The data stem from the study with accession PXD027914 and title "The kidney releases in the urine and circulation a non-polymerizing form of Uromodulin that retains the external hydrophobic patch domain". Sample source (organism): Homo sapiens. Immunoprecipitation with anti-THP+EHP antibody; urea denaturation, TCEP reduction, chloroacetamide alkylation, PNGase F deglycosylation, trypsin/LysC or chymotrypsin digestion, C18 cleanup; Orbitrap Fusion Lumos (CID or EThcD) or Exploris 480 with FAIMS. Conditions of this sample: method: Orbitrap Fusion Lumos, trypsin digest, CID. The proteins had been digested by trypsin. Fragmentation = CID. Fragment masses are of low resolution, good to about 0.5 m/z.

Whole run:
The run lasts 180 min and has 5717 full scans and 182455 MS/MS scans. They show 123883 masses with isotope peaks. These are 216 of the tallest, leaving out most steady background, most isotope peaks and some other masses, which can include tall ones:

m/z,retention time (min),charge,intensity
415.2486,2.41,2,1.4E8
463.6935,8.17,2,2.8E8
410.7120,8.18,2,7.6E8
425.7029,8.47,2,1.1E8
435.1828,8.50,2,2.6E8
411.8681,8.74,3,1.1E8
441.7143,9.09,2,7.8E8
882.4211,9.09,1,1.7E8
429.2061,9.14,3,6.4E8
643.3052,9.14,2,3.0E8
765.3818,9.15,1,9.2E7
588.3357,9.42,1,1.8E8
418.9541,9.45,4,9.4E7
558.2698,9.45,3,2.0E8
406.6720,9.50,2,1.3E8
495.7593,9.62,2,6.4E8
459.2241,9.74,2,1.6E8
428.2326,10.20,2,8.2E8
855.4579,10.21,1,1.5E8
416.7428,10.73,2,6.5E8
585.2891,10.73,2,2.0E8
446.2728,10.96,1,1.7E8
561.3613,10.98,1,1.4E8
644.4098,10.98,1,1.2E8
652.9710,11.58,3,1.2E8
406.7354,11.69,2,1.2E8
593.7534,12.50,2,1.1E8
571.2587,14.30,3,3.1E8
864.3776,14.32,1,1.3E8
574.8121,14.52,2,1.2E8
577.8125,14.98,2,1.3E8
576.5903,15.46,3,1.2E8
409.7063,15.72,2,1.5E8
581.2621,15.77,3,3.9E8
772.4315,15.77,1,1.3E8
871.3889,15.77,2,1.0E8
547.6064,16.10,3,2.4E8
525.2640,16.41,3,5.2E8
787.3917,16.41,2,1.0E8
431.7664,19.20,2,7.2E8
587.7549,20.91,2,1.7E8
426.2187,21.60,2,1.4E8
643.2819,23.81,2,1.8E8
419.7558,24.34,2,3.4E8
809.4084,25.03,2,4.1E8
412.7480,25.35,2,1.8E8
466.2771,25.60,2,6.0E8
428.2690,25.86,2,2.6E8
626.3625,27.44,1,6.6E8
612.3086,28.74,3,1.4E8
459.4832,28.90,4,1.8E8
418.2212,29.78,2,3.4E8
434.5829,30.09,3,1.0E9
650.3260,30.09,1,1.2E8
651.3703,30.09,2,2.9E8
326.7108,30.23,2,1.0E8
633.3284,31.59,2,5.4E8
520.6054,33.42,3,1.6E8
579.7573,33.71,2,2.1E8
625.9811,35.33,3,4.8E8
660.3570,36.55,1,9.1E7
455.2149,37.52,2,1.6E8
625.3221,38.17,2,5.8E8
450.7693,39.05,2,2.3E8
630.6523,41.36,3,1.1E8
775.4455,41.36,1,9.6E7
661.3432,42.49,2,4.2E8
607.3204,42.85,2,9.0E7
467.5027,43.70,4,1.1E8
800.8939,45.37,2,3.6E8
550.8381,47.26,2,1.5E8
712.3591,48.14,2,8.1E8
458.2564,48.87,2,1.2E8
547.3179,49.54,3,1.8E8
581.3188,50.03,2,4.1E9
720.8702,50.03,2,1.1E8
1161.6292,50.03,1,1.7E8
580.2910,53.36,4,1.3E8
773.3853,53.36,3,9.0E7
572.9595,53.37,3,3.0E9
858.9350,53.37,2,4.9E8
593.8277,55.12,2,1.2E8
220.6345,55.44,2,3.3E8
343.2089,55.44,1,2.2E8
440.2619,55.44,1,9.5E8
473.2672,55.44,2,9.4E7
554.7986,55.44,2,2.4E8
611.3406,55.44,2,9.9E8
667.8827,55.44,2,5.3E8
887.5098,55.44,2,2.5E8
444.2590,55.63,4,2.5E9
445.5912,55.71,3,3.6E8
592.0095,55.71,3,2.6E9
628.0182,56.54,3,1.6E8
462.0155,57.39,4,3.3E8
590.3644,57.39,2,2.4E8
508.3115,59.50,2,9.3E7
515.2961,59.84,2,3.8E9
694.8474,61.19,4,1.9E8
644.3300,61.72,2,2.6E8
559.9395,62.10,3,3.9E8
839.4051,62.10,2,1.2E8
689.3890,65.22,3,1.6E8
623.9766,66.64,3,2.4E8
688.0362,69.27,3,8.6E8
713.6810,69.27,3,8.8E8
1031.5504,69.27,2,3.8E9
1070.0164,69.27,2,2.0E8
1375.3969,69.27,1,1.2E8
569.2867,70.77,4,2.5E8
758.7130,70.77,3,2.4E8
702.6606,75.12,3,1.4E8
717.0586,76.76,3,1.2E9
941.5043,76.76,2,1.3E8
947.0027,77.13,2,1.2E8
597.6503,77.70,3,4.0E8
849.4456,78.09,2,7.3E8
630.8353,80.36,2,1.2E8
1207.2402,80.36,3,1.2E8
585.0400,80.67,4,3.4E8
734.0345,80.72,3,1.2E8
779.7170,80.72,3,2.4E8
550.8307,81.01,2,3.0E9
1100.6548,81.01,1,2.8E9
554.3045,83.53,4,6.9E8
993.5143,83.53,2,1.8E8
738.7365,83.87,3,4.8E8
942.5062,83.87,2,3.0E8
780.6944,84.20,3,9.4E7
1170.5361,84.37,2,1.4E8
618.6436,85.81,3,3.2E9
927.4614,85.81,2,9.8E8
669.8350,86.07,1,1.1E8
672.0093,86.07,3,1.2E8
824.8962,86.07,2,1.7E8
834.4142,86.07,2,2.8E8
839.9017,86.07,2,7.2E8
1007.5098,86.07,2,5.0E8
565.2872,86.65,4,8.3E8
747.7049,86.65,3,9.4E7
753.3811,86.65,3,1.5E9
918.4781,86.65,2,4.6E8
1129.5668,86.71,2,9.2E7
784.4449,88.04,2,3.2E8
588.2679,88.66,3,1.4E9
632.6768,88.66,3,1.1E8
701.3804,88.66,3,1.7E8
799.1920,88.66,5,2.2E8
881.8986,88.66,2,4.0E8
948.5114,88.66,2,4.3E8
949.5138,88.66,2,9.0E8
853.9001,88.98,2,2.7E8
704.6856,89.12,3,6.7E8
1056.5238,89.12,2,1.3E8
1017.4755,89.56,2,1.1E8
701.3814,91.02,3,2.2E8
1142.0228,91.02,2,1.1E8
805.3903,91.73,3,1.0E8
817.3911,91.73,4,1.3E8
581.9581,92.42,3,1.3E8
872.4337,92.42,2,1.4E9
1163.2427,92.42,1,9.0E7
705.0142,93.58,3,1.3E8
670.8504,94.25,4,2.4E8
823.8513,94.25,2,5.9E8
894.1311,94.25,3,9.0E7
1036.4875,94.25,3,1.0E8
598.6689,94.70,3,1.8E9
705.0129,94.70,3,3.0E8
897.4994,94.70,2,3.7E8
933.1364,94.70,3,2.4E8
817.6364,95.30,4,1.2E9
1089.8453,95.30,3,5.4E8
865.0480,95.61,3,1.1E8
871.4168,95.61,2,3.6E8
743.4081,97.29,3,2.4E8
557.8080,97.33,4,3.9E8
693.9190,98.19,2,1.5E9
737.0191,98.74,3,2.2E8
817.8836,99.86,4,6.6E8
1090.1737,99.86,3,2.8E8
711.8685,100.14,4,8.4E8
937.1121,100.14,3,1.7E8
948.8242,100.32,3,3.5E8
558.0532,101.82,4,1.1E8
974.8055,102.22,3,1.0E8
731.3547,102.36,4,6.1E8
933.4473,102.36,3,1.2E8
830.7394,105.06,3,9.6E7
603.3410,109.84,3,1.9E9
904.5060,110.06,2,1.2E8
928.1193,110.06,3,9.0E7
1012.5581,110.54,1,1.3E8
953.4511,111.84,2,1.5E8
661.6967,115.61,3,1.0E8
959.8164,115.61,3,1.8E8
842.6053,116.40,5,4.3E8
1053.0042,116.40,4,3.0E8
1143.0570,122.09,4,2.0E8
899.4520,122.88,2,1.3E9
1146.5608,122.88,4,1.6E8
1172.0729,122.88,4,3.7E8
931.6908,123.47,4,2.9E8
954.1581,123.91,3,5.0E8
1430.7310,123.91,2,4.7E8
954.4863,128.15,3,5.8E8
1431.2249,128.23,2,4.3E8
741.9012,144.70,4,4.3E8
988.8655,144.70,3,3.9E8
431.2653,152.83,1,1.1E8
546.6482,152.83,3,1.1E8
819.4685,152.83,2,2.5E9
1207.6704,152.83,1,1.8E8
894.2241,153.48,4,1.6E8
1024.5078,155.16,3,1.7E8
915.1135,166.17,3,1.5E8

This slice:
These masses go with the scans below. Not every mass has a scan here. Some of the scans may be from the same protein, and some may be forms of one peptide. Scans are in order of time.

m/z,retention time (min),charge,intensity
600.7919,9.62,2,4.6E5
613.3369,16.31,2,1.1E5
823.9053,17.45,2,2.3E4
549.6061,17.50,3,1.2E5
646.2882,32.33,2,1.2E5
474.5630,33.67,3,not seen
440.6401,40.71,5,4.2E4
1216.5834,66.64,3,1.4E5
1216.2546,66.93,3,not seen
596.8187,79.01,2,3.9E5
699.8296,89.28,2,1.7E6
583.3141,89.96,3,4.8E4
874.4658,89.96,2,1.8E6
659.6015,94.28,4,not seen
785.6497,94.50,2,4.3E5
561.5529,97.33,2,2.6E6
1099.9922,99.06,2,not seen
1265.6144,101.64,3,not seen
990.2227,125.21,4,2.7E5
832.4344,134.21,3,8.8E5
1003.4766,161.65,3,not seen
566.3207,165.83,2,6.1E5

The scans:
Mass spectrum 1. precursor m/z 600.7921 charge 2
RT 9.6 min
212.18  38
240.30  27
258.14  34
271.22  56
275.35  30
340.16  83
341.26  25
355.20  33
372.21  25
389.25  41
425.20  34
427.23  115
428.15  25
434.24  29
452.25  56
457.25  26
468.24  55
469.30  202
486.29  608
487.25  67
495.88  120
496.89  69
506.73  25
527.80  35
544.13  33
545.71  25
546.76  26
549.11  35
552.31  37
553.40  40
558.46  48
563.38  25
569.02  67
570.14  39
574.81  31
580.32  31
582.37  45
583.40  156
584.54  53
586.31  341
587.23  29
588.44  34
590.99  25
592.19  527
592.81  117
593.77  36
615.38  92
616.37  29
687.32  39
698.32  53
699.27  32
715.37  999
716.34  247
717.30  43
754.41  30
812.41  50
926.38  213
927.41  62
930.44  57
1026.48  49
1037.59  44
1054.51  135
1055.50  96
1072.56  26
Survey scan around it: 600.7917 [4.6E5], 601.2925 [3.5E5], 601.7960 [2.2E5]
Call: NRWEEPNQK (near certain, 99%)
From: Complement C3 (C3, Q2UVX4, Bos taurus), a common contaminant
What each peak is:
212.18  38 unknown
240.30  27 unknown
258.14  34 y2-NH3
271.22  56 b2
275.35  30 y2
340.16  83 unknown
341.26  25 unknown
355.20  33 unknown
372.21  25 y3-NH3
389.25  41 y3
425.20  34 unknown
427.23  115 unknown
428.15  25 unknown
434.24  29 unknown
452.25  56 unknown
457.25  26 b3
468.24  55 y4-H2O
469.30  202 y4-NH3
486.29  608 y4
487.25  67 y4 isotope
495.88  120 unknown
496.89  69 unknown
506.73  25 unknown
527.80  35 unknown
544.13  33 unknown
545.71  25 unknown
546.76  26 unknown
549.11  35 unknown
552.31  37 unknown
553.40  40 unknown
558.46  48 unknown
563.38  25 unknown
569.02  67 unknown
570.14  39 unknown
574.81  31 unknown
580.32  31 unknown
582.37  45 unknown
583.40  156 unknown
584.54  53 unknown
586.31  341 b4
587.23  29 b4 isotope
588.44  34 unknown
590.99  25 unknown
592.19  527 precursor-H2O++
592.81  117 unknown
593.77  36 unknown
615.38  92 y5
616.37  29 y5 isotope
687.32  39 a5
698.32  53 b5-NH3
699.27  32 unknown
715.37  999 b5
716.34  247 b5 isotope
717.30  43 unknown
754.41  30 unknown
812.41  50 b6
926.38  213 b7
927.41  62 b7 isotope
930.44  57 y7
1026.48  49 a8
1037.59  44 unknown
1054.51  135 b8
1055.50  96 b8 isotope
1072.56  26 unknown

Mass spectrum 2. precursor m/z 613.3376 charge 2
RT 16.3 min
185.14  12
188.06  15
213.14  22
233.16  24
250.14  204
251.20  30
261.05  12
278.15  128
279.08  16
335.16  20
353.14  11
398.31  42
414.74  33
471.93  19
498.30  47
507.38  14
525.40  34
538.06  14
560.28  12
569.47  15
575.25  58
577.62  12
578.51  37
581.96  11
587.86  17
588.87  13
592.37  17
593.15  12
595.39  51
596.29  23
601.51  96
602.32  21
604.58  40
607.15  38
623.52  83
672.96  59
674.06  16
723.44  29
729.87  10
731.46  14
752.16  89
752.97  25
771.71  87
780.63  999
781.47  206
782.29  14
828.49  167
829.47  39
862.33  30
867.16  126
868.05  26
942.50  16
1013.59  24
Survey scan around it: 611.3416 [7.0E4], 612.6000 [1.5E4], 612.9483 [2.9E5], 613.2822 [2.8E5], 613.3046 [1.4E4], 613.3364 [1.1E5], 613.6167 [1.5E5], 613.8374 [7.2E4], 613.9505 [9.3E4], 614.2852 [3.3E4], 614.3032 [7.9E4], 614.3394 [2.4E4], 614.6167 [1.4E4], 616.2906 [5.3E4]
Call: VLANPGNSQVAR (very likely, 90%)
From: Importin subunit beta-1 (KPNB1, Q14974)
What each peak is:
185.14  12 unknown
188.06  15 unknown
213.14  22 b2
233.16  24 unknown
250.14  204 unknown
251.20  30 unknown
261.05  12 unknown
278.15  128 unknown
279.08  16 unknown
335.16  20 unknown
353.14  11 unknown
398.31  42 b4
414.74  33 y8++
471.93  19 unknown
498.30  47 y10-H2O++
507.38  14 unknown
525.40  34 unknown
538.06  14 unknown
560.28  12 unknown
569.47  15 unknown
575.25  58 unknown
577.62  12 unknown
578.51  37 unknown
581.96  11 unknown
587.86  17 unknown
588.87  13 unknown
592.37  17 unknown
593.15  12 unknown
595.39  51 unknown
596.29  23 unknown
601.51  96 unknown
602.32  21 unknown
604.58  40 precursor-H2O++
607.15  38 unknown
623.52  83 unknown
672.96  59 unknown
674.06  16 unknown
723.44  29 unknown
729.87  10 unknown
731.46  14 unknown
752.16  89 unknown
752.97  25 unknown
771.71  87 unknown
780.63  999 unknown
781.47  206 unknown
782.29  14 unknown
828.49  167 y8
829.47  39 y8 isotope
862.33  30 unknown
867.16  126 unknown
868.05  26 unknown
942.50  16 unknown
1013.59  24 y10

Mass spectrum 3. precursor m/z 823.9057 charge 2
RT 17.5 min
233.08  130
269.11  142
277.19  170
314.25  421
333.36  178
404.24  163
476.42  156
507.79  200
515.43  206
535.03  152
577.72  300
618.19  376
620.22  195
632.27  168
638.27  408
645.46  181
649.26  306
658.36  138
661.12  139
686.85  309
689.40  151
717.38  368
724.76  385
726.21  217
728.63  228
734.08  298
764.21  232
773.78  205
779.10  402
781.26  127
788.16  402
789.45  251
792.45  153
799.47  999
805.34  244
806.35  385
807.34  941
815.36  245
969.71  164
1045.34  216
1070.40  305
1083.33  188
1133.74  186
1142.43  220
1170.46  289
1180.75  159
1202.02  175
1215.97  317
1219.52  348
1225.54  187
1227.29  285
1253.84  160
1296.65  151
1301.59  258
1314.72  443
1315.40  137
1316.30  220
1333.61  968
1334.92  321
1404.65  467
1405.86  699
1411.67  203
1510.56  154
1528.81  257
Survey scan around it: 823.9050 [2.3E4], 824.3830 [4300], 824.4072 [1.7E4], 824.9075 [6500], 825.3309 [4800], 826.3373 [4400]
Call: NKANSYTTEYAASVK (near certain, 99%)
From: Immunoglobulin heavy variable 3-72 (IGHV3-72, A0A0B4J1Y9)
What each peak is:
233.08  130 unknown
269.11  142 unknown
277.19  170 unknown
314.25  421 b3
333.36  178 y3
404.24  163 y4
476.42  156 y9-H2O++
507.79  200 unknown
515.43  206 b5
535.03  152 unknown
577.72  300 unknown
618.19  376 unknown
620.22  195 unknown
632.27  168 unknown
638.27  408 y6
645.46  181 unknown
649.26  306 unknown
658.36  138 unknown
661.12  139 b6-NH3
686.85  309 unknown
689.40  151 unknown
717.38  368 unknown
724.76  385 unknown
726.21  217 unknown
728.63  228 unknown
734.08  298 unknown
764.21  232 unknown
773.78  205 unknown
779.10  402 unknown
781.26  127 unknown
788.16  402 unknown
789.45  251 unknown
792.45  153 unknown
799.47  999 unknown
805.34  244 unknown
806.35  385 unknown
807.34  941 unknown
815.36  245 unknown
969.71  164 y9
1045.34  216 unknown
1070.40  305 unknown
1083.33  188 unknown
1133.74  186 unknown
1142.43  220 unknown
1170.46  289 unknown
1180.75  159 unknown
1202.02  175 unknown
1215.97  317 unknown
1219.52  348 y11
1225.54  187 b11-H2O
1227.29  285 unknown
1253.84  160 unknown
1296.65  151 b12-H2O
1301.59  258 unknown
1314.72  443 b12
1315.40  137 unknown
1316.30  220 unknown
1333.61  968 y12
1334.92  321 unknown
1404.65  467 y13
1405.86  699 unknown
1411.67  203 unknown
1510.56  154 unknown
1528.81  257 unknown

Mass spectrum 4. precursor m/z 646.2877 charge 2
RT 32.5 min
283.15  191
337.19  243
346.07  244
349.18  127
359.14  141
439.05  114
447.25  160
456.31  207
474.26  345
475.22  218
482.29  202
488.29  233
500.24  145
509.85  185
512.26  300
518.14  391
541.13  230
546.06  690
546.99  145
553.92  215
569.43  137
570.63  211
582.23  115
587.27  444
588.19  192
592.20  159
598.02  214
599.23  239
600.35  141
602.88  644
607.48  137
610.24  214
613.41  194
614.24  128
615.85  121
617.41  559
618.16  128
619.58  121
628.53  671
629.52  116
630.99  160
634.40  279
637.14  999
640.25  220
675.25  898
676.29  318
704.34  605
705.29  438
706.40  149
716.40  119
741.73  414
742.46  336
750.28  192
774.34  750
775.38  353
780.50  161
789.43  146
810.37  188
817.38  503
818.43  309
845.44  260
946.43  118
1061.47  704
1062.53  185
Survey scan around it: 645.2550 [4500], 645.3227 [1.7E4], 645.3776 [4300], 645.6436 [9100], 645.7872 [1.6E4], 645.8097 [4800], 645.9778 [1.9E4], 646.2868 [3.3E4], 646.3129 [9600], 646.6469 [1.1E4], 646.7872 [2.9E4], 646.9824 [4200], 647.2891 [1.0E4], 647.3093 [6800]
Call: TEDTAVYYCAR (near certain, 99%)
From: Immunoglobulin heavy variable 3-72 (IGHV3-72, A0A0B4J1Y9)
What each peak is:
283.15  191 unknown
337.19  243 unknown
346.07  244 b3
349.18  127 y3
359.14  141 unknown
439.05  114 unknown
447.25  160 b4
456.31  207 unknown
474.26  345 unknown
475.22  218 unknown
482.29  202 unknown
488.29  233 unknown
500.24  145 b5-H2O
509.85  185 unknown
512.26  300 y4
518.14  391 b5
541.13  230 unknown
546.06  690 unknown
546.99  145 unknown
553.92  215 unknown
569.43  137 unknown
570.63  211 unknown
582.23  115 unknown
587.27  444 unknown
588.19  192 unknown
592.20  159 unknown
598.02  214 unknown
599.23  239 b6-H2O
600.35  141 unknown
602.88  644 unknown
607.48  137 unknown
610.24  214 unknown
613.41  194 unknown
614.24  128 unknown
615.85  121 unknown
617.41  559 b6
618.16  128 unknown
619.58  121 unknown
628.53  671 unknown
629.52  116 unknown
630.99  160 unknown
634.40  279 unknown
637.14  999 precursor-H2O++
640.25  220 unknown
675.25  898 y5
676.29  318 y5 isotope
704.34  605 unknown
705.29  438 unknown
706.40  149 unknown
716.40  119 unknown
741.73  414 unknown
742.46  336 unknown
750.28  192 unknown
774.34  750 y6
775.38  353 y6 isotope
780.50  161 unknown
789.43  146 unknown
810.37  188 unknown
817.38  503 unknown
818.43  309 unknown
845.44  260 y7
946.43  118 y8
1061.47  704 y9
1062.53  185 y9 isotope

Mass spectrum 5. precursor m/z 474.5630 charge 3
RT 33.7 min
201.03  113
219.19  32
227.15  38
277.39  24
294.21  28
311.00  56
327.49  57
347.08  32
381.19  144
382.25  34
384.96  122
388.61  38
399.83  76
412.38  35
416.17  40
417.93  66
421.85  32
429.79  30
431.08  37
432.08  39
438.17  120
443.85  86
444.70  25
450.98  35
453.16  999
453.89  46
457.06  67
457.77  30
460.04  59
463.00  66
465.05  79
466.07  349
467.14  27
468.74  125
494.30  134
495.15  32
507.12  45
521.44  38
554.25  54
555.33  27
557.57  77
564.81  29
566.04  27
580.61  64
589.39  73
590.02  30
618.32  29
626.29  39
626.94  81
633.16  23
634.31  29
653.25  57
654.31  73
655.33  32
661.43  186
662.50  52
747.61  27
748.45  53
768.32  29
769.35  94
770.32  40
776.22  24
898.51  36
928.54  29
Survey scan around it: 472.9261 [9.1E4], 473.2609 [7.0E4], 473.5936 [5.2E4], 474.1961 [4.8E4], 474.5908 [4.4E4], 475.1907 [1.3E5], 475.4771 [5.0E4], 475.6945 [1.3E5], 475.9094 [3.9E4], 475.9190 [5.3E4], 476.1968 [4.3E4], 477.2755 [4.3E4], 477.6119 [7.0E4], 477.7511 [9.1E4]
Call: VSHTVEDC(+57.02)LSFK (near certain, 99%)
From: Complement C3 (C3, Q2UVX4, Bos taurus), a common contaminant
What each peak is:
201.03  113 unknown
219.19  32 unknown
227.15  38 unknown
277.39  24 unknown
294.21  28 y2
311.00  56 unknown
327.49  57 unknown
347.08  32 unknown
381.19  144 y3
382.25  34 y3 isotope
384.96  122 b7++ or y6++
388.61  38 unknown
399.83  76 unknown
412.38  35 unknown
416.17  40 unknown
417.93  66 unknown
421.85  32 unknown
429.79  30 unknown
431.08  37 unknown
432.08  39 unknown
438.17  120 unknown
443.85  86 unknown
444.70  25 unknown
450.98  35 unknown
453.16  999 unknown
453.89  46 unknown
457.06  67 unknown
457.77  30 unknown
460.04  59 unknown
463.00  66 unknown
465.05  79 unknown
466.07  349 unknown
467.14  27 unknown
468.74  125 precursor-H2O+++
494.30  134 y4
495.15  32 y4 isotope
507.12  45 unknown
521.44  38 unknown
554.25  54 unknown
555.33  27 unknown
557.57  77 unknown
564.81  29 b10++
566.04  27 unknown
580.61  64 unknown
589.39  73 unknown
590.02  30 unknown
618.32  29 y10++
626.29  39 unknown
626.94  81 unknown
633.16  23 unknown
634.31  29 unknown
653.25  57 unknown
654.31  73 y5
655.33  32 y5 isotope
661.43  186 unknown
662.50  52 unknown
747.61  27 unknown
748.45  53 unknown
768.32  29 b7
769.35  94 y6
770.32  40 y6 isotope
776.22  24 unknown
898.51  36 unknown
928.54  29 unknown

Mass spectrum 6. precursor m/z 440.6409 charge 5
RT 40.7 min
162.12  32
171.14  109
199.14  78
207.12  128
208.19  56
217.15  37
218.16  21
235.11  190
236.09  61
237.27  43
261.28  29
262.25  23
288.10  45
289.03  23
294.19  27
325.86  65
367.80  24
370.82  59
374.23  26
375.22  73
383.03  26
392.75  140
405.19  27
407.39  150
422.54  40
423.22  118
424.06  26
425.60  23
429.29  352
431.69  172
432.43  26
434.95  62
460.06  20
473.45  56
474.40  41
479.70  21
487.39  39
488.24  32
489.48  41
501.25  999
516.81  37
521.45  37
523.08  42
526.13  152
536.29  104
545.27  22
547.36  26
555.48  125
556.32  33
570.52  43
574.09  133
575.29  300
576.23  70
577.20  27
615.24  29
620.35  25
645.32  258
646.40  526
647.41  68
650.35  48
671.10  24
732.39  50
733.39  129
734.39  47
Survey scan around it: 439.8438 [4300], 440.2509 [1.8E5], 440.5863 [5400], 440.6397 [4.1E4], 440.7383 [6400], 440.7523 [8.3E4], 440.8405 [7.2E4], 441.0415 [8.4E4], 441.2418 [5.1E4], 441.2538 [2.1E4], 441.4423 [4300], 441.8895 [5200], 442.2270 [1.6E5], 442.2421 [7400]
Call: LGRFLWSLPVAPGAC(+57.02)EAINK (near certain, 99%)
From: Homeobox protein SIX3 (SIX3, O95343)
What each peak is:
162.12  32 unknown
171.14  109 b2
199.14  78 unknown
207.12  128 unknown
208.19  56 unknown
217.15  37 unknown
218.16  21 unknown
235.11  190 unknown
236.09  61 unknown
237.27  43 unknown
261.28  29 y2
262.25  23 unknown
288.10  45 unknown
289.03  23 unknown
294.19  27 unknown
325.86  65 unknown
367.80  24 unknown
370.82  59 unknown
374.23  26 y3
375.22  73 unknown
383.03  26 unknown
392.75  140 unknown
405.19  27 unknown
407.39  150 unknown
422.54  40 unknown
423.22  118 unknown
424.06  26 unknown
425.60  23 unknown
429.29  352 unknown
431.69  172 y8++
432.43  26 unknown
434.95  62 unknown
460.06  20 unknown
473.45  56 unknown
474.40  41 unknown
479.70  21 unknown
487.39  39 unknown
488.24  32 unknown
489.48  41 unknown
501.25  999 unknown
516.81  37 unknown
521.45  37 unknown
523.08  42 unknown
526.13  152 unknown
536.29  104 b9++
545.27  22 unknown
547.36  26 unknown
555.48  125 unknown
556.32  33 unknown
570.52  43 unknown
574.09  133 y5
575.29  300 unknown
576.23  70 unknown
577.20  27 unknown
615.24  29 unknown
620.35  25 unknown
645.32  258 unknown
646.40  526 unknown
647.41  68 unknown
650.35  48 unknown
671.10  24 unknown
732.39  50 unknown
733.39  129 b14++
734.39  47 unknown

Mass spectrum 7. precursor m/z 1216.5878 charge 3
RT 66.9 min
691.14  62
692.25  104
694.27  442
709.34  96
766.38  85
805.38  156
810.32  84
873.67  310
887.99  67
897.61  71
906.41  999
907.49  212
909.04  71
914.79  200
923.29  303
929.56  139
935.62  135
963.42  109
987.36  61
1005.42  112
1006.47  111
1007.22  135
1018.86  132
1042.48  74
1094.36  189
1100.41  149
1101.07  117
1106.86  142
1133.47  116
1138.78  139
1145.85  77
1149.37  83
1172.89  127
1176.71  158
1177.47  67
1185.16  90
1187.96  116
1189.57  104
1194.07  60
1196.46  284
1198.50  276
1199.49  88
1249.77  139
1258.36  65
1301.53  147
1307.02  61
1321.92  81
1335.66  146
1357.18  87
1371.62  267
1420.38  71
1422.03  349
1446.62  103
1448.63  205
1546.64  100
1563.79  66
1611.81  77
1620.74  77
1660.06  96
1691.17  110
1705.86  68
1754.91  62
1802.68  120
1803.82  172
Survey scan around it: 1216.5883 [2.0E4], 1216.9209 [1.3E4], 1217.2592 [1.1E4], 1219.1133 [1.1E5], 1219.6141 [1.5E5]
Call: TLNPEHLGQGGVQ(+0.98)REEVPAADLSDQVPDTESETK (toss-up, 40%); TLNPEHLGQ(+0.98)GGVQREEVPAADLSDQVPDTESETK (long shot, 25%); TLNPEHLGQGGVQREEVPAADLSDQVPDTESETK selected as M+1 (long shot, 25%)
From: Complement C3 (C3, Q2UVX4, Bos taurus), a common contaminant
What each peak is (top candidate):
691.14  62 unknown
692.25  104 b6
694.27  442 y6
709.34  96 unknown
766.38  85 unknown
805.38  156 b7
810.32  84 unknown
873.67  310 b16++
887.99  67 unknown
897.61  71 unknown
906.41  999 y8
907.49  212 y8 isotope
909.04  71 unknown
914.79  200 unknown
923.29  303 b17++
929.56  139 y26+++
935.62  135 unknown
963.42  109 b18-NH3++ or b18-H2O++
987.36  61 y9-H2O
1005.42  112 y9
1006.47  111 unknown
1007.22  135 unknown
1018.86  132 unknown
1042.48  74 unknown
1094.36  189 unknown
1100.41  149 b21++
1101.07  117 unknown
1106.86  142 unknown
1133.47  116 y10
1138.78  139 unknown
1145.85  77 unknown
1149.37  83 unknown
1172.89  127 unknown
1176.71  158 unknown
1177.47  67 unknown
1185.16  90 unknown
1187.96  116 unknown
1189.57  104 unknown
1194.07  60 unknown
1196.46  284 unknown
1198.50  276 unknown
1199.49  88 unknown
1249.77  139 unknown
1258.36  65 b24++
1301.53  147 y24++
1307.02  61 unknown
1321.92  81 unknown
1335.66  146 y12
1357.18  87 unknown
1371.62  267 b26++
1420.38  71 b27++
1422.03  349 y27++
1446.62  103 unknown
1448.63  205 y13
1546.64  100 y14-NH3
1563.79  66 y14
1611.81  77 y30++
1620.74  77 unknown
1660.06  96 unknown
1691.17  110 unknown
1705.86  68 y16
1754.91  62 unknown
1802.68  120 y17
1803.82  172 unknown

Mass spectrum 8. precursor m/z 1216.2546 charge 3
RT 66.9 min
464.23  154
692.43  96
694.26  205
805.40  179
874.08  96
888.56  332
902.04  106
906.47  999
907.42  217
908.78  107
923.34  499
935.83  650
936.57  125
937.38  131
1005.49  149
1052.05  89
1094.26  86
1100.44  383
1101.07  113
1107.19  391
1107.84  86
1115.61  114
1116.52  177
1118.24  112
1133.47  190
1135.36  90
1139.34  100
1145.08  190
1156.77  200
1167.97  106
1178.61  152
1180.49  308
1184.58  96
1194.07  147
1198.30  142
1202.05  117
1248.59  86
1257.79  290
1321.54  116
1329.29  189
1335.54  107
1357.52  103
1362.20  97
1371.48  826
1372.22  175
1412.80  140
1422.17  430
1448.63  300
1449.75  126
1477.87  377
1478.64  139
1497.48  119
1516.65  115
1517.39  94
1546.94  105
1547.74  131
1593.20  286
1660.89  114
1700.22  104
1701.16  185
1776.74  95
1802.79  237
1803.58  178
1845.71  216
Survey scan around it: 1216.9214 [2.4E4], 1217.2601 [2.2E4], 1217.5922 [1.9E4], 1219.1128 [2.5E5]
Call: TLNPEHLGQGGVQREEVPAADLSDQVPDTESETK (very likely, 90%)
From: Complement C3 (C3, Q2UVX4, Bos taurus), a common contaminant
What each peak is:
464.23  154 y4
692.43  96 b6
694.26  205 y6
805.40  179 b7
874.08  96 unknown
888.56  332 unknown
902.04  106 y17++
906.47  999 y8
907.42  217 y8 isotope
908.78  107 unknown
923.34  499 b17++
935.83  650 unknown
936.57  125 unknown
937.38  131 unknown
1005.49  149 y9
1052.05  89 unknown
1094.26  86 unknown
1100.44  383 b21++
1101.07  113 unknown
1107.19  391 y31+++
1107.84  86 unknown
1115.61  114 unknown
1116.52  177 y10-NH3
1118.24  112 unknown
1133.47  190 y10
1135.36  90 unknown
1139.34  100 unknown
1145.08  190 y32+++
1156.77  200 b22++
1167.97  106 unknown
1178.61  152 unknown
1180.49  308 unknown
1184.58  96 unknown
1194.07  147 unknown
1198.30  142 unknown
1202.05  117 unknown
1248.59  86 y11
1257.79  290 b24++
1321.54  116 b25++
1329.29  189 y25++
1335.54  107 y12
1357.52  103 unknown
1362.20  97 b26-H2O++
1371.48  826 b26++
1372.22  175 unknown
1412.80  140 y27-H2O++
1422.17  430 y27++
1448.63  300 y13
1449.75  126 y13 isotope
1477.87  377 unknown
1478.64  139 unknown
1497.48  119 unknown
1516.65  115 unknown
1517.39  94 unknown
1546.94  105 y29++
1547.74  131 unknown
1593.20  286 unknown
1660.89  114 unknown
1700.22  104 b32++
1701.16  185 unknown
1776.74  95 unknown
1802.79  237 y17
1803.58  178 unknown
1845.71  216 unknown

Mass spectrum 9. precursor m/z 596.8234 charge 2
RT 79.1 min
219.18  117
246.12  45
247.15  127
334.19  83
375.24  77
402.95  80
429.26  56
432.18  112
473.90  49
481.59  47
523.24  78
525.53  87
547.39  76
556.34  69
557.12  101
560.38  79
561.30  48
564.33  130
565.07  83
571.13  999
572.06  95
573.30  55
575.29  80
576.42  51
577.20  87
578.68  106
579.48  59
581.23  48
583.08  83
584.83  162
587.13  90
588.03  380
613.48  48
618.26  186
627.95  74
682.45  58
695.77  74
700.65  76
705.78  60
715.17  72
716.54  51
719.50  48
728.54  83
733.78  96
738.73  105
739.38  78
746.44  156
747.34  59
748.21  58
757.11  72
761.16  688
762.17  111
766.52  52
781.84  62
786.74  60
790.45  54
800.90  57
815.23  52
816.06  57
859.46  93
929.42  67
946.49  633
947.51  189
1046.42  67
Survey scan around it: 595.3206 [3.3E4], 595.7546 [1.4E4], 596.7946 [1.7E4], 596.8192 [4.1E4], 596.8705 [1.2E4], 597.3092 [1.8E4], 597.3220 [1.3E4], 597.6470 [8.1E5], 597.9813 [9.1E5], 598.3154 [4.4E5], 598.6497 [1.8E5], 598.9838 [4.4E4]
Call: VFSLQWGEVK (near certain, 99%)
From: Complement factor I (CFI, P05156)
What each peak is:
219.18  117 a2
246.12  45 y2
247.15  127 b2
334.19  83 b3
375.24  77 y3
402.95  80 unknown
429.26  56 b4-H2O
432.18  112 y4
473.90  49 y8++
481.59  47 unknown
523.24  78 unknown
525.53  87 unknown
547.39  76 unknown
556.34  69 unknown
557.12  101 unknown
560.38  79 unknown
561.30  48 unknown
564.33  130 unknown
565.07  83 unknown
571.13  999 unknown
572.06  95 unknown
573.30  55 unknown
575.29  80 b5
576.42  51 unknown
577.20  87 unknown
578.68  106 unknown
579.48  59 unknown
581.23  48 unknown
583.08  83 unknown
584.83  162 unknown
587.13  90 unknown
588.03  380 precursor-H2O++
613.48  48 unknown
618.26  186 y5
627.95  74 unknown
682.45  58 unknown
695.77  74 unknown
700.65  76 unknown
705.78  60 unknown
715.17  72 unknown
716.54  51 unknown
719.50  48 unknown
728.54  83 unknown
733.78  96 unknown
738.73  105 unknown
739.38  78 unknown
746.44  156 y6
747.34  59 y6 isotope
748.21  58 unknown
757.11  72 unknown
761.16  688 b6
762.17  111 b6 isotope
766.52  52 unknown
781.84  62 unknown
786.74  60 unknown
790.45  54 a7
800.90  57 unknown
815.23  52 unknown
816.06  57 unknown
859.46  93 y7
929.42  67 unknown
946.49  633 y8
947.51  189 unknown
1046.42  67 b9

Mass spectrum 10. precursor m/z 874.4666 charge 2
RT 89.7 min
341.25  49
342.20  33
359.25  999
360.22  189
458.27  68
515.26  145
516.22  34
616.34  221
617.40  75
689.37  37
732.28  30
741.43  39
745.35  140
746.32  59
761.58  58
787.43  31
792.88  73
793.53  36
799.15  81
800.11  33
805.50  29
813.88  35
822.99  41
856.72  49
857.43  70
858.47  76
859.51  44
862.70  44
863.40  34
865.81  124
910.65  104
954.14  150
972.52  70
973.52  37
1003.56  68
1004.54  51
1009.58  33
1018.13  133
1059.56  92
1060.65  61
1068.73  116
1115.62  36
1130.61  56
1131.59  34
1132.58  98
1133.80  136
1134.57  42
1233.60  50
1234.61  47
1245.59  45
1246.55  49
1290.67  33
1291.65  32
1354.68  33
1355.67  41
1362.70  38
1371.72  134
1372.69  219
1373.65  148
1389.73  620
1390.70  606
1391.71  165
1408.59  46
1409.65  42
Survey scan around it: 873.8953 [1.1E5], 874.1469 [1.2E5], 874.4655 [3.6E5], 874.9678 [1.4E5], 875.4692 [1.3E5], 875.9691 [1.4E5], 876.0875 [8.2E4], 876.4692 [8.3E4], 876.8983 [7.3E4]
Call: LLIYDASNLETGVPSR (near certain, 99%)
From: Immunoglobulin kappa variable 1-33 (IGKV1-33, P01594)
What each peak is:
341.25  49 y3-H2O
342.20  33 unknown
359.25  999 y3
360.22  189 y3 isotope
458.27  68 y4
515.26  145 y5
516.22  34 y5 isotope
616.34  221 y6
617.40  75 y6 isotope
689.37  37 b6
732.28  30 unknown
741.43  39 unknown
745.35  140 y7
746.32  59 y7 isotope
761.58  58 y14++
787.43  31 unknown
792.88  73 unknown
793.53  36 unknown
799.15  81 unknown
800.11  33 unknown
805.50  29 unknown
813.88  35 unknown
822.99  41 unknown
856.72  49 unknown
857.43  70 unknown
858.47  76 y8
859.51  44 y8 isotope
862.70  44 unknown
863.40  34 unknown
865.81  124 unknown
910.65  104 unknown
954.14  150 unknown
972.52  70 y9
973.52  37 y9 isotope
1003.56  68 b9
1004.54  51 b9 isotope
1009.58  33 unknown
1018.13  133 unknown
1059.56  92 y10
1060.65  61 y10 isotope
1068.73  116 unknown
1115.62  36 b10-NH3
1130.61  56 y11
1131.59  34 y11 isotope
1132.58  98 b10
1133.80  136 unknown
1134.57  42 unknown
1233.60  50 b11
1234.61  47 b11 isotope
1245.59  45 y12
1246.55  49 unknown
1290.67  33 b12
1291.65  32 b12 isotope
1354.68  33 unknown
1355.67  41 unknown
1362.70  38 unknown
1371.72  134 b13-H2O
1372.69  219 b13-NH3
1373.65  148 b13-NH3 isotope
1389.73  620 b13
1390.70  606 b13 isotope
1391.71  165 unknown
1408.59  46 y13
1409.65  42 y13 isotope

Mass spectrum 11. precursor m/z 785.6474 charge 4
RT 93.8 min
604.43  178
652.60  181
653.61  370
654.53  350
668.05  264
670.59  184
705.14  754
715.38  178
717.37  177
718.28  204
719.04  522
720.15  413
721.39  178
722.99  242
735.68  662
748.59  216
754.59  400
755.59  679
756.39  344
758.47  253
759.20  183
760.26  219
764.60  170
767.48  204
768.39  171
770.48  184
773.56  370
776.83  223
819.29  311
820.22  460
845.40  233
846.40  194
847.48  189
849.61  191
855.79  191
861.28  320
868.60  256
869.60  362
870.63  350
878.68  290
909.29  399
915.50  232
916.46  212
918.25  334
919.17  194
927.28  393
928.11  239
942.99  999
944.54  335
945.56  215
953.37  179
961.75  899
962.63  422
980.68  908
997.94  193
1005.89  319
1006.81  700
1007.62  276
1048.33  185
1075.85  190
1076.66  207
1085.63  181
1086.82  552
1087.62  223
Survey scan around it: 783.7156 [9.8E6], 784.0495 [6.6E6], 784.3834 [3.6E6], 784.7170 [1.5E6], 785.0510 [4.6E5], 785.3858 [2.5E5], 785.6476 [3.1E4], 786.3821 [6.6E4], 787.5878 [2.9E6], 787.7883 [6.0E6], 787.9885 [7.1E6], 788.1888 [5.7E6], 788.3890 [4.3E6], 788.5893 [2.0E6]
Call: VTITC(+57.02)QASQDISNYLNWYQQKPGKAPK selected as M+1 (long shot, 30%); something unlisted (likely, 70%)
From: Immunoglobulin kappa variable 1-33 (IGKV1-33, P01594), if the peptide is right
What each peak is:
604.43  178 unknown
652.60  181 unknown
653.61  370 unknown
654.53  350 unknown
668.05  264 unknown
670.59  184 unknown
705.14  754 unknown
715.38  178 unknown
717.37  177 unknown
718.28  204 unknown
719.04  522 unknown
720.15  413 unknown
721.39  178 unknown
722.99  242 unknown
735.68  662 unknown
748.59  216 unknown
754.59  400 unknown
755.59  679 unknown
756.39  344 unknown
758.47  253 unknown
759.20  183 unknown
760.26  219 unknown
764.60  170 unknown
767.48  204 unknown
768.39  171 unknown
770.48  184 unknown
773.56  370 unknown
776.83  223 unknown
819.29  311 unknown
820.22  460 unknown
845.40  233 unknown
846.40  194 unknown
847.48  189 unknown
849.61  191 unknown
855.79  191 unknown
861.28  320 y14++ or b8
868.60  256 unknown
869.60  362 unknown
870.63  350 unknown
878.68  290 unknown
909.29  399 unknown
915.50  232 unknown
916.46  212 unknown
918.25  334 y15++
919.17  194 unknown
927.28  393 unknown
928.11  239 unknown
942.99  999 unknown
944.54  335 unknown
945.56  215 unknown
953.37  179 unknown
961.75  899 y16++
962.63  422 unknown
980.68  908 unknown
997.94  193 b17++
1005.89  319 unknown
1006.81  700 unknown
1007.62  276 unknown
1048.33  185 unknown
1075.85  190 y18++
1076.66  207 unknown
1085.63  181 unknown
1086.82  552 unknown
1087.62  223 unknown

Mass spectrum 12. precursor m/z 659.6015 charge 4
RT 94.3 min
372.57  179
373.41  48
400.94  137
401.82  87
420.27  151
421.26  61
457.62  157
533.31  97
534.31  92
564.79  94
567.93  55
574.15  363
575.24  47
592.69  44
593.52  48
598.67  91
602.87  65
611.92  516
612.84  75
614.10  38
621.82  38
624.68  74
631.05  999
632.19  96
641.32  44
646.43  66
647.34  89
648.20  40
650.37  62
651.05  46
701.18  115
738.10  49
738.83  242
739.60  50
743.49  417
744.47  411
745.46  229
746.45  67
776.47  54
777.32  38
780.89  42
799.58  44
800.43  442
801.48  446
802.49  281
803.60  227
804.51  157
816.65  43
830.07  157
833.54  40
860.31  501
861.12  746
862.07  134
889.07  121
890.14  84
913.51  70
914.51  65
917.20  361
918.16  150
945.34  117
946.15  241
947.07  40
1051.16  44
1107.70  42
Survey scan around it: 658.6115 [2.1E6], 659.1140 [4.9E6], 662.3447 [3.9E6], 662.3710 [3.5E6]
Call: TARATNEGLSLM(+15.99)LIGPEDVIN(+0.98)FKK selected as M+1 (likely, 75%); something unlisted (long shot, 25%)
From: ATP-dependent RNA helicase DDX24 (DDX24, Q9GZR7), if the peptide is right
What each peak is:
372.57  179 unknown
373.41  48 unknown
400.94  137 unknown
401.82  87 unknown
420.27  151 unknown
421.26  61 unknown
457.62  157 b9++
533.31  97 unknown
534.31  92 unknown
564.79  94 unknown
567.93  55 unknown
574.15  363 unknown
575.24  47 unknown
592.69  44 unknown
593.52  48 unknown
598.67  91 unknown
602.87  65 unknown
611.92  516 unknown
612.84  75 unknown
614.10  38 unknown
621.82  38 unknown
624.68  74 unknown
631.05  999 unknown
632.19  96 unknown
641.32  44 unknown
646.43  66 unknown
647.34  89 unknown
648.20  40 unknown
650.37  62 y5
651.05  46 unknown
701.18  115 unknown
738.10  49 unknown
738.83  242 unknown
739.60  50 unknown
743.49  417 unknown
744.47  411 unknown
745.46  229 unknown
746.45  67 unknown
776.47  54 unknown
777.32  38 unknown
780.89  42 unknown
799.58  44 unknown
800.43  442 unknown
801.48  446 b8
802.49  281 b8 isotope
803.60  227 unknown
804.51  157 unknown
816.65  43 unknown
830.07  157 unknown
833.54  40 unknown
860.31  501 unknown
861.12  746 y15++
862.07  134 unknown
889.07  121 unknown
890.14  84 unknown
913.51  70 unknown
914.51  65 unknown
917.20  361 y16++
918.16  150 unknown
945.34  117 unknown
946.15  241 y17++
947.07  40 unknown
1051.16  44 unknown
1107.70  42 unknown

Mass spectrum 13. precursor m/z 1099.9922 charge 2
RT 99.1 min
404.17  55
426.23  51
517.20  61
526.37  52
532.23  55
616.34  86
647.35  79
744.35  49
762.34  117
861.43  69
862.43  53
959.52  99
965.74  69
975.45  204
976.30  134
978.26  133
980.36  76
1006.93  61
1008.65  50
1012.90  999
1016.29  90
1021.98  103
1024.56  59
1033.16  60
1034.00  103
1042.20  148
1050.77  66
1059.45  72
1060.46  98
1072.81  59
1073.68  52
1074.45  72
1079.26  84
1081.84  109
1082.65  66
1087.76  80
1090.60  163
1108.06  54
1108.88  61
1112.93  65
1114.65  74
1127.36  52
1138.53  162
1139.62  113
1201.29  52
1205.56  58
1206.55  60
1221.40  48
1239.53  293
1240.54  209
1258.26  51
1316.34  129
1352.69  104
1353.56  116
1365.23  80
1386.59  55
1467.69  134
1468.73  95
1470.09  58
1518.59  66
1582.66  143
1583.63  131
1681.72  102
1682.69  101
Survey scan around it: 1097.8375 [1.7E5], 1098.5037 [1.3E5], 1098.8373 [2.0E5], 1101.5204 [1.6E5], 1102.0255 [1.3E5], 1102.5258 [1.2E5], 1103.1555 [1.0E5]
Call: DQC(+57.02)IVDDITYNVN(+0.98)DTFHK selected as M+1 (very likely, 90%)
From: Fibronectin (FN1, P02751)
What each peak is:
404.17  55 b3
426.23  51 unknown
517.20  61 b4
526.37  52 unknown
532.23  55 y4
616.34  86 b5
647.35  79 y5
744.35  49 y6-H2O
762.34  117 y6
861.43  69 y7
862.43  53 unknown
959.52  99 b8
965.74  69 unknown
975.45  204 y8
976.30  134 y8 isotope
978.26  133 y16++
980.36  76 unknown
1006.93  61 unknown
1008.65  50 unknown
1012.90  999 unknown
1016.29  90 unknown
1021.98  103 unknown
1024.56  59 unknown
1033.16  60 unknown
1034.00  103 unknown
1042.20  148 y17++
1050.77  66 unknown
1059.45  72 unknown
1060.46  98 b9
1072.81  59 unknown
1073.68  52 unknown
1074.45  72 unknown
1079.26  84 unknown
1081.84  109 unknown
1082.65  66 unknown
1087.76  80 unknown
1090.60  163 precursor-H2O++
1108.06  54 unknown
1108.88  61 unknown
1112.93  65 unknown
1114.65  74 unknown
1127.36  52 unknown
1138.53  162 y9
1139.62  113 y9 isotope
1201.29  52 unknown
1205.56  58 b10-H2O
1206.55  60 b10-NH3
1221.40  48 unknown
1239.53  293 y10
1240.54  209 y10 isotope
1258.26  51 unknown
1316.34  129 unknown
1352.69  104 y11
1353.56  116 unknown
1365.23  80 unknown
1386.59  55 unknown
1467.69  134 y12
1468.73  95 y12 isotope
1470.09  58 unknown
1518.59  66 unknown
1582.66  143 y13
1583.63  131 y13 isotope
1681.72  102 y14
1682.69  101 y14 isotope

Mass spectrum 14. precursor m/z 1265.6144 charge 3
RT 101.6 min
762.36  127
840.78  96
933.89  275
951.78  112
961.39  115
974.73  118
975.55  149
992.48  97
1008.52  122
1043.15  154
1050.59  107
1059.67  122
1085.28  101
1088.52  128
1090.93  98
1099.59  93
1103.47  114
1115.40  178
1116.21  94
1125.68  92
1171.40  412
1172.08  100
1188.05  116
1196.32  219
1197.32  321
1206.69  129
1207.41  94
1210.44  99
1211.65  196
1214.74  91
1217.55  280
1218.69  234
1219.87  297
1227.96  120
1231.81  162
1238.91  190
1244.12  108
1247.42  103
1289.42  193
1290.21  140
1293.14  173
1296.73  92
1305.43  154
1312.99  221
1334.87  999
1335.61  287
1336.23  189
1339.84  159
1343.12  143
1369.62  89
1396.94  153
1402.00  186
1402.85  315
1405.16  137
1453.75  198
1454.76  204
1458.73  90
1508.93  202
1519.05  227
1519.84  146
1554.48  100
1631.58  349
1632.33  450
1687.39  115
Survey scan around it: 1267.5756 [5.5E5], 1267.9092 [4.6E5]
Call: AAVYQPQPHPQ(+0.98)PPPYGHC(+57.02)VTDSGVVYSVGMQWLK (toss-up, 45%); AAVYQPQPHPQPPPYGHC(+57.02)VTDSGVVYSVGMQWLK selected as M+1 (long shot, 15%); something unlisted (toss-up, 40%)
From: Fibronectin (FN1, P02751), if the peptide is right
What each peak is (top candidate):
762.36  127 y6
840.78  96 unknown
933.89  275 b17++
951.78  112 unknown
961.39  115 unknown
974.73  118 unknown
975.55  149 unknown
992.48  97 b9
1008.52  122 unknown
1043.15  154 unknown
1050.59  107 unknown
1059.67  122 unknown
1085.28  101 unknown
1088.52  128 unknown
1090.93  98 unknown
1099.59  93 unknown
1103.47  114 unknown
1115.40  178 unknown
1116.21  94 unknown
1125.68  92 unknown
1171.40  412 b21++
1172.08  100 unknown
1188.05  116 unknown
1196.32  219 unknown
1197.32  321 unknown
1206.69  129 unknown
1207.41  94 unknown
1210.44  99 y10
1211.65  196 unknown
1214.74  91 unknown
1217.55  280 unknown
1218.69  234 unknown
1219.87  297 unknown
1227.96  120 unknown
1231.81  162 unknown
1238.91  190 unknown
1244.12  108 unknown
1247.42  103 unknown
1289.42  193 y23++
1290.21  140 unknown
1293.14  173 b24++
1296.73  92 unknown
1305.43  154 unknown
1312.99  221 unknown
1334.87  999 unknown
1335.61  287 unknown
1336.23  189 unknown
1339.84  159 unknown
1343.12  143 unknown
1369.62  89 unknown
1396.94  153 unknown
1402.00  186 unknown
1402.85  315 unknown
1405.16  137 unknown
1453.75  198 y13
1454.76  204 y13 isotope
1458.73  90 unknown
1508.93  202 unknown
1519.05  227 unknown
1519.84  146 unknown
1554.48  100 unknown
1631.58  349 y29++
1632.33  450 unknown
1687.39  115 unknown

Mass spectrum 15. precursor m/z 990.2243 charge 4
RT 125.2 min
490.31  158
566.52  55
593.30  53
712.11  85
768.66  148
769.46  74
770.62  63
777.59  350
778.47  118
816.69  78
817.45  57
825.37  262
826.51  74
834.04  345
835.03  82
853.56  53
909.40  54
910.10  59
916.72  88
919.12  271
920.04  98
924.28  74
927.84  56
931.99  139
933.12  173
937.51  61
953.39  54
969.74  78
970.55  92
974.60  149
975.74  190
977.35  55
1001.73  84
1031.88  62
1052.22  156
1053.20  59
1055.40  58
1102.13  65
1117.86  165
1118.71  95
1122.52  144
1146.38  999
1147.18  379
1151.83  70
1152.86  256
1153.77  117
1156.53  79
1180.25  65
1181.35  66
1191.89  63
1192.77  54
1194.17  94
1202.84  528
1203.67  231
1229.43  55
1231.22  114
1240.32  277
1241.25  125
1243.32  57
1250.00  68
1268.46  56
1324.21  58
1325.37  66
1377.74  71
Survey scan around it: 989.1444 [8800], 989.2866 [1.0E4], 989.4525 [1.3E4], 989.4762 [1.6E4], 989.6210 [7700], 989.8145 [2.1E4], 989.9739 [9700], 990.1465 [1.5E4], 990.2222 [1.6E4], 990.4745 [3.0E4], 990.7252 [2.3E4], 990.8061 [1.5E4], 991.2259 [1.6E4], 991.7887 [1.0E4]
Call: HLIQTPSGC(+57.02)GEQNMIGMTPTVIAVHYLDSTDQ(+0.98)WEK (toss-up, 50%); HLIQTPSGC(+57.02)GEQNMIGMTPTVIAVHYLDSTDQWEK selected as M+1 (toss-up, 40%)
From: Complement C3 (C3, Q2UVX4, Bos taurus), a common contaminant
What each peak is (top candidate):
490.31  158 unknown
566.52  55 unknown
593.30  53 b5
712.11  85 b13++ or y11++
768.66  148 unknown
769.46  74 unknown
770.62  63 unknown
777.59  350 b7 or b14++
778.47  118 unknown
816.69  78 unknown
817.45  57 unknown
825.37  262 unknown
826.51  74 unknown
834.04  345 b15++
835.03  82 unknown
853.56  53 unknown
909.40  54 unknown
910.10  59 unknown
916.72  88 unknown
919.12  271 b17-H2O++
920.04  98 unknown
924.28  74 unknown
927.84  56 b17++
931.99  139 unknown
933.12  173 unknown
937.51  61 unknown
953.39  54 unknown
969.74  78 unknown
970.55  92 unknown
974.60  149 unknown
975.74  190 unknown
977.35  55 unknown
1001.73  84 unknown
1031.88  62 unknown
1052.22  156 unknown
1053.20  59 unknown
1055.40  58 unknown
1102.13  65 unknown
1117.86  165 unknown
1118.71  95 unknown
1122.52  144 y9
1146.38  999 y20++
1147.18  379 unknown
1151.83  70 unknown
1152.86  256 unknown
1153.77  117 unknown
1156.53  79 unknown
1180.25  65 unknown
1181.35  66 unknown
1191.89  63 unknown
1192.77  54 unknown
1194.17  94 y21-H2O++
1202.84  528 y21++
1203.67  231 unknown
1229.43  55 unknown
1231.22  114 unknown
1240.32  277 unknown
1241.25  125 unknown
1243.32  57 unknown
1250.00  68 unknown
1268.46  56 unknown
1324.21  58 unknown
1325.37  66 unknown
1377.74  71 unknown

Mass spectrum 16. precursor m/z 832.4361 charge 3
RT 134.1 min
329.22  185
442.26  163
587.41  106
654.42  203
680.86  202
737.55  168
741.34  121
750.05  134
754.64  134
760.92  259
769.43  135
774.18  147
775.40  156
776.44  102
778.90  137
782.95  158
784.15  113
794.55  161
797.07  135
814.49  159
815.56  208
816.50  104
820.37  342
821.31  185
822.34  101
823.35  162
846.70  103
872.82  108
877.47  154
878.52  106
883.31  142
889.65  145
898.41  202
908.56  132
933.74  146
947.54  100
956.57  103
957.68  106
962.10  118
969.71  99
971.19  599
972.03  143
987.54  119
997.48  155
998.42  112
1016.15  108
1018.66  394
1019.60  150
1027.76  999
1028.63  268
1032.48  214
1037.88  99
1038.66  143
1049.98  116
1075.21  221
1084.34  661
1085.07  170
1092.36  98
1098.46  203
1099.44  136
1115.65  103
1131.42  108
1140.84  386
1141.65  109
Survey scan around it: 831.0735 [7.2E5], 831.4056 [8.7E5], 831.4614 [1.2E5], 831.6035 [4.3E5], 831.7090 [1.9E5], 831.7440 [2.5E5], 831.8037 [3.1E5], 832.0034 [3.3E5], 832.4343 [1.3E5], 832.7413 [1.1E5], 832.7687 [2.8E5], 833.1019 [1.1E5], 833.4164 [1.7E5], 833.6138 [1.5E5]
Call: NTLIIYLDKVSHTVEDC(+57.02)LSFK (near certain, 99%)
From: Complement C3 (C3, Q2UVX4, Bos taurus), a common contaminant
What each peak is:
329.22  185 b3
442.26  163 b4
587.41  106 b10++
654.42  203 y5
680.86  202 unknown
737.55  168 unknown
741.34  121 unknown
750.05  134 b13++
754.64  134 unknown
760.92  259 unknown
769.43  135 y6
774.18  147 unknown
775.40  156 y13++
776.44  102 unknown
778.90  137 unknown
782.95  158 unknown
784.15  113 unknown
794.55  161 unknown
797.07  135 unknown
814.49  159 b7-NH3
815.56  208 unknown
816.50  104 unknown
820.37  342 unknown
821.31  185 unknown
822.34  101 unknown
823.35  162 unknown
846.70  103 unknown
872.82  108 unknown
877.47  154 unknown
878.52  106 unknown
883.31  142 unknown
889.65  145 y15++
898.41  202 y7
908.56  132 unknown
933.74  146 unknown
947.54  100 unknown
956.57  103 unknown
957.68  106 unknown
962.10  118 unknown
969.71  99 unknown
971.19  599 y16++
972.03  143 unknown
987.54  119 unknown
997.48  155 y8
998.42  112 y8 isotope
1016.15  108 unknown
1018.66  394 y17-H2O++
1019.60  150 unknown
1027.76  999 y17++
1028.63  268 unknown
1032.48  214 unknown
1037.88  99 unknown
1038.66  143 unknown
1049.98  116 unknown
1075.21  221 unknown
1084.34  661 y18++
1085.07  170 unknown
1092.36  98 unknown
1098.46  203 y9
1099.44  136 y9 isotope
1115.65  103 unknown
1131.42  108 unknown
1140.84  386 y19++
1141.65  109 unknown

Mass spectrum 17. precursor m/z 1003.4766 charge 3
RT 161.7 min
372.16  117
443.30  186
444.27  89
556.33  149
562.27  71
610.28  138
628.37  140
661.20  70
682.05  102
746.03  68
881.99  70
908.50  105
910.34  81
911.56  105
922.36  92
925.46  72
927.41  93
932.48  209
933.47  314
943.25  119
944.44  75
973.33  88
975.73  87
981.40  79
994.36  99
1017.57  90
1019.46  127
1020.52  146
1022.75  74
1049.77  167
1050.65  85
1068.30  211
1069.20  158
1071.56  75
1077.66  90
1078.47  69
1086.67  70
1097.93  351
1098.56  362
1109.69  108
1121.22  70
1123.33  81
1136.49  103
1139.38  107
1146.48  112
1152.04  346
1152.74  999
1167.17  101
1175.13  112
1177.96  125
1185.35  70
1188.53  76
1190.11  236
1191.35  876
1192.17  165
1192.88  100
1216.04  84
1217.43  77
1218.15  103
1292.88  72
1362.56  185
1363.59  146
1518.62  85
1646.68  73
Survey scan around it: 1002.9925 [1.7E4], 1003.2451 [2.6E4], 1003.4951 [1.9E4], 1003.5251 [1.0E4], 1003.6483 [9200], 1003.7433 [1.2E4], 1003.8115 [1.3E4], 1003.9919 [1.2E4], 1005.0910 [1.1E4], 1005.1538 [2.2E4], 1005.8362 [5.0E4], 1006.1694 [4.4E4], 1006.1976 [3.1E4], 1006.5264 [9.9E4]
Call: SIPAC(+57.02)VPWSPYLFQPN(+0.98)DTC(+57.02)IVSGWGR (toss-up, 55%); something unlisted (toss-up, 45%)
From: Complement factor I (CFI, P05156), if the peptide is right
What each peak is:
372.16  117 unknown
443.30  186 unknown
444.27  89 unknown
556.33  149 unknown
562.27  71 y5
610.28  138 b6-H2O
628.37  140 b6
661.20  70 y6
682.05  102 y12++
746.03  68 y13++
881.99  70 unknown
908.50  105 unknown
910.34  81 unknown
911.56  105 b8
922.36  92 unknown
925.46  72 unknown
927.41  93 unknown
932.48  209 unknown
933.47  314 unknown
943.25  119 unknown
944.44  75 unknown
973.33  88 unknown
975.73  87 unknown
981.40  79 b9-NH3
994.36  99 unknown
1017.57  90 y9-H2O
1019.46  127 unknown
1020.52  146 unknown
1022.75  74 unknown
1049.77  167 y18++
1050.65  85 unknown
1068.30  211 unknown
1069.20  158 unknown
1071.56  75 unknown
1077.66  90 b10-H2O
1078.47  69 b10-H2O isotope
1086.67  70 unknown
1097.93  351 unknown
1098.56  362 unknown
1109.69  108 unknown
1121.22  70 unknown
1123.33  81 unknown
1136.49  103 unknown
1139.38  107 unknown
1146.48  112 unknown
1152.04  346 unknown
1152.74  999 unknown
1167.17  101 unknown
1175.13  112 unknown
1177.96  125 unknown
1185.35  70 unknown
1188.53  76 unknown
1190.11  236 unknown
1191.35  876 y20++
1192.17  165 unknown
1192.88  100 unknown
1216.04  84 unknown
1217.43  77 unknown
1218.15  103 unknown
1292.88  72 unknown
1362.56  185 y12
1363.59  146 y12 isotope
1518.62  85 b13
1646.68  73 b14

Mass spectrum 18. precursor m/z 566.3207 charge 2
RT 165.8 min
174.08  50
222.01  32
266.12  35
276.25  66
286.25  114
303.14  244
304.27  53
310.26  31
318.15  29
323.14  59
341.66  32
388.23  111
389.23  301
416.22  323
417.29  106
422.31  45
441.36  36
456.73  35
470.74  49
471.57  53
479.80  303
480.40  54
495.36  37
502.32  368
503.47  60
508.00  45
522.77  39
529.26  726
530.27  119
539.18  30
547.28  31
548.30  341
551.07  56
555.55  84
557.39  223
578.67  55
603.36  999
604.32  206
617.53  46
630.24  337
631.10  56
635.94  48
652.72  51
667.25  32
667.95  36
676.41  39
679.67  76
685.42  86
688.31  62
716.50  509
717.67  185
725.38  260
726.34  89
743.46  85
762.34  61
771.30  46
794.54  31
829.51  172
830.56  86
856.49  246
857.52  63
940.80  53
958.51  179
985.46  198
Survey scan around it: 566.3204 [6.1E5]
Call: (+42.01)-MELITILEK (near certain, 98%)
From: Importin subunit beta-1 (KPNB1, Q14974)
What each peak is:
174.08  50 b1
222.01  32 unknown
266.12  35 unknown
276.25  66 y2
286.25  114 unknown
303.14  244 b2
304.27  53 unknown
310.26  31 unknown
318.15  29 unknown
323.14  59 unknown
341.66  32 unknown
388.23  111 a3
389.23  301 y3
416.22  323 b3
417.29  106 b3 isotope
422.31  45 unknown
441.36  36 unknown
456.73  35 unknown
470.74  49 unknown
471.57  53 unknown
479.80  303 y8++
480.40  54 unknown
495.36  37 unknown
502.32  368 y4
503.47  60 y4 isotope
508.00  45 unknown
522.77  39 unknown
529.26  726 b4
530.27  119 b4 isotope
539.18  30 unknown
547.28  31 unknown
548.30  341 unknown
551.07  56 unknown
555.55  84 unknown
557.39  223 precursor-H2O++
578.67  55 unknown
603.36  999 y5
604.32  206 y5 isotope
617.53  46 unknown
630.24  337 b5
631.10  56 b5 isotope
635.94  48 unknown
652.72  51 unknown
667.25  32 unknown
667.95  36 unknown
676.41  39 unknown
679.67  76 unknown
685.42  86 unknown
688.31  62 unknown
716.50  509 y6
717.67  185 y6 isotope
725.38  260 b6-H2O
726.34  89 b6-H2O isotope
743.46  85 b6
762.34  61 unknown
771.30  46 unknown
794.54  31 unknown
829.51  172 y7
830.56  86 y7 isotope
856.49  246 b7
857.52  63 b7 isotope
940.80  53 unknown
958.51  179 y8
985.46  198 b8

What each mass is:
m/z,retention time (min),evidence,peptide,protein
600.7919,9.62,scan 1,NRWEEPNQK,"C3 of Bos taurus, a contaminant"
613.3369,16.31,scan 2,VLANPGNSQVAR,KPNB1
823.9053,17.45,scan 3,NKANSYTTEYAASVK,IGHV3-72
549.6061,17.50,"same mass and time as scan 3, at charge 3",NKANSYTTEYAASVK,IGHV3-72
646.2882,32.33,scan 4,TEDTAVYYCAR,IGHV3-72
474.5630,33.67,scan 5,VSHTVEDC(+57.02)LSFK,"C3 of Bos taurus, a contaminant"
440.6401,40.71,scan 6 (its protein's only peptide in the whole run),LGRFLWSLPVAPGAC(+57.02)EAINK,SIX3 (rests on one peptide)
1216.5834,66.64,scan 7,TLNPEHLGQGGVQ(+0.98)REEVPAADLSDQVPDTESETK (modification uncertain),"C3 of Bos taurus, a contaminant"
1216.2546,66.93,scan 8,TLNPEHLGQGGVQREEVPAADLSDQVPDTESETK,"C3 of Bos taurus, a contaminant"
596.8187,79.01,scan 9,VFSLQWGEVK,CFI
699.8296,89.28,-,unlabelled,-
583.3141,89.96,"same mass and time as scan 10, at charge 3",LLIYDASNLETGVPSR,IGKV1-33
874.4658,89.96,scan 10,LLIYDASNLETGVPSR,IGKV1-33
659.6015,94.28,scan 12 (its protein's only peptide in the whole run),TARATNEGLSLM(+15.99)LIGPEDVIN(+0.98)FKK selected as M+1 (uncertain),"DDX24, if the peptide is right (rests on one peptide)"
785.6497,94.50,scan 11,VTITC(+57.02)QASQDISNYLNWYQQKPGKAPK selected as M+1 (only a guess),"IGKV1-33, if the peptide is right"
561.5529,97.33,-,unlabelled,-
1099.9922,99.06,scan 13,DQC(+57.02)IVDDITYNVN(+0.98)DTFHK selected as M+1,FN1
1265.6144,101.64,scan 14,AAVYQPQPHPQ(+0.98)PPPYGHC(+57.02)VTDSGVVYSVGMQWLK (only a guess),"FN1, if the peptide is right"
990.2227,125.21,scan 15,HLIQTPSGC(+57.02)GEQNMIGMTPTVIAVHYLDSTDQ(+0.98)WEK (uncertain),"C3 of Bos taurus, a contaminant"
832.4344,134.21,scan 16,NTLIIYLDKVSHTVEDC(+57.02)LSFK,"C3 of Bos taurus, a contaminant"
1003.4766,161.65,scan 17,SIPAC(+57.02)VPWSPYLFQPN(+0.98)DTC(+57.02)IVSGWGR (uncertain),"CFI, if the peptide is right"
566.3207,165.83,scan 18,(+42.01)-MELITILEK,KPNB1

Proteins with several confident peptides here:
- Scans 1, 5, 7, 8, 15 and 16: 5 peptides of Complement C3 (C3, Q2UVX4, Bos taurus), a common contaminant. These scans cover residues 945-978, 1001-1035, 1217-1225 and 1440-1460 of its 1661 residues.
- Scans 2 and 18: 2 peptides of Importin subunit beta-1 (KPNB1, Q14974). These scans cover residues 1-9 and 43-54 of its 876 residues.
- Scans 3 and 4: 2 peptides of Immunoglobulin heavy variable 3-72 (IGHV3-72, A0A0B4J1Y9). These scans cover residues 72-86 and 109-119 of its 119 residues.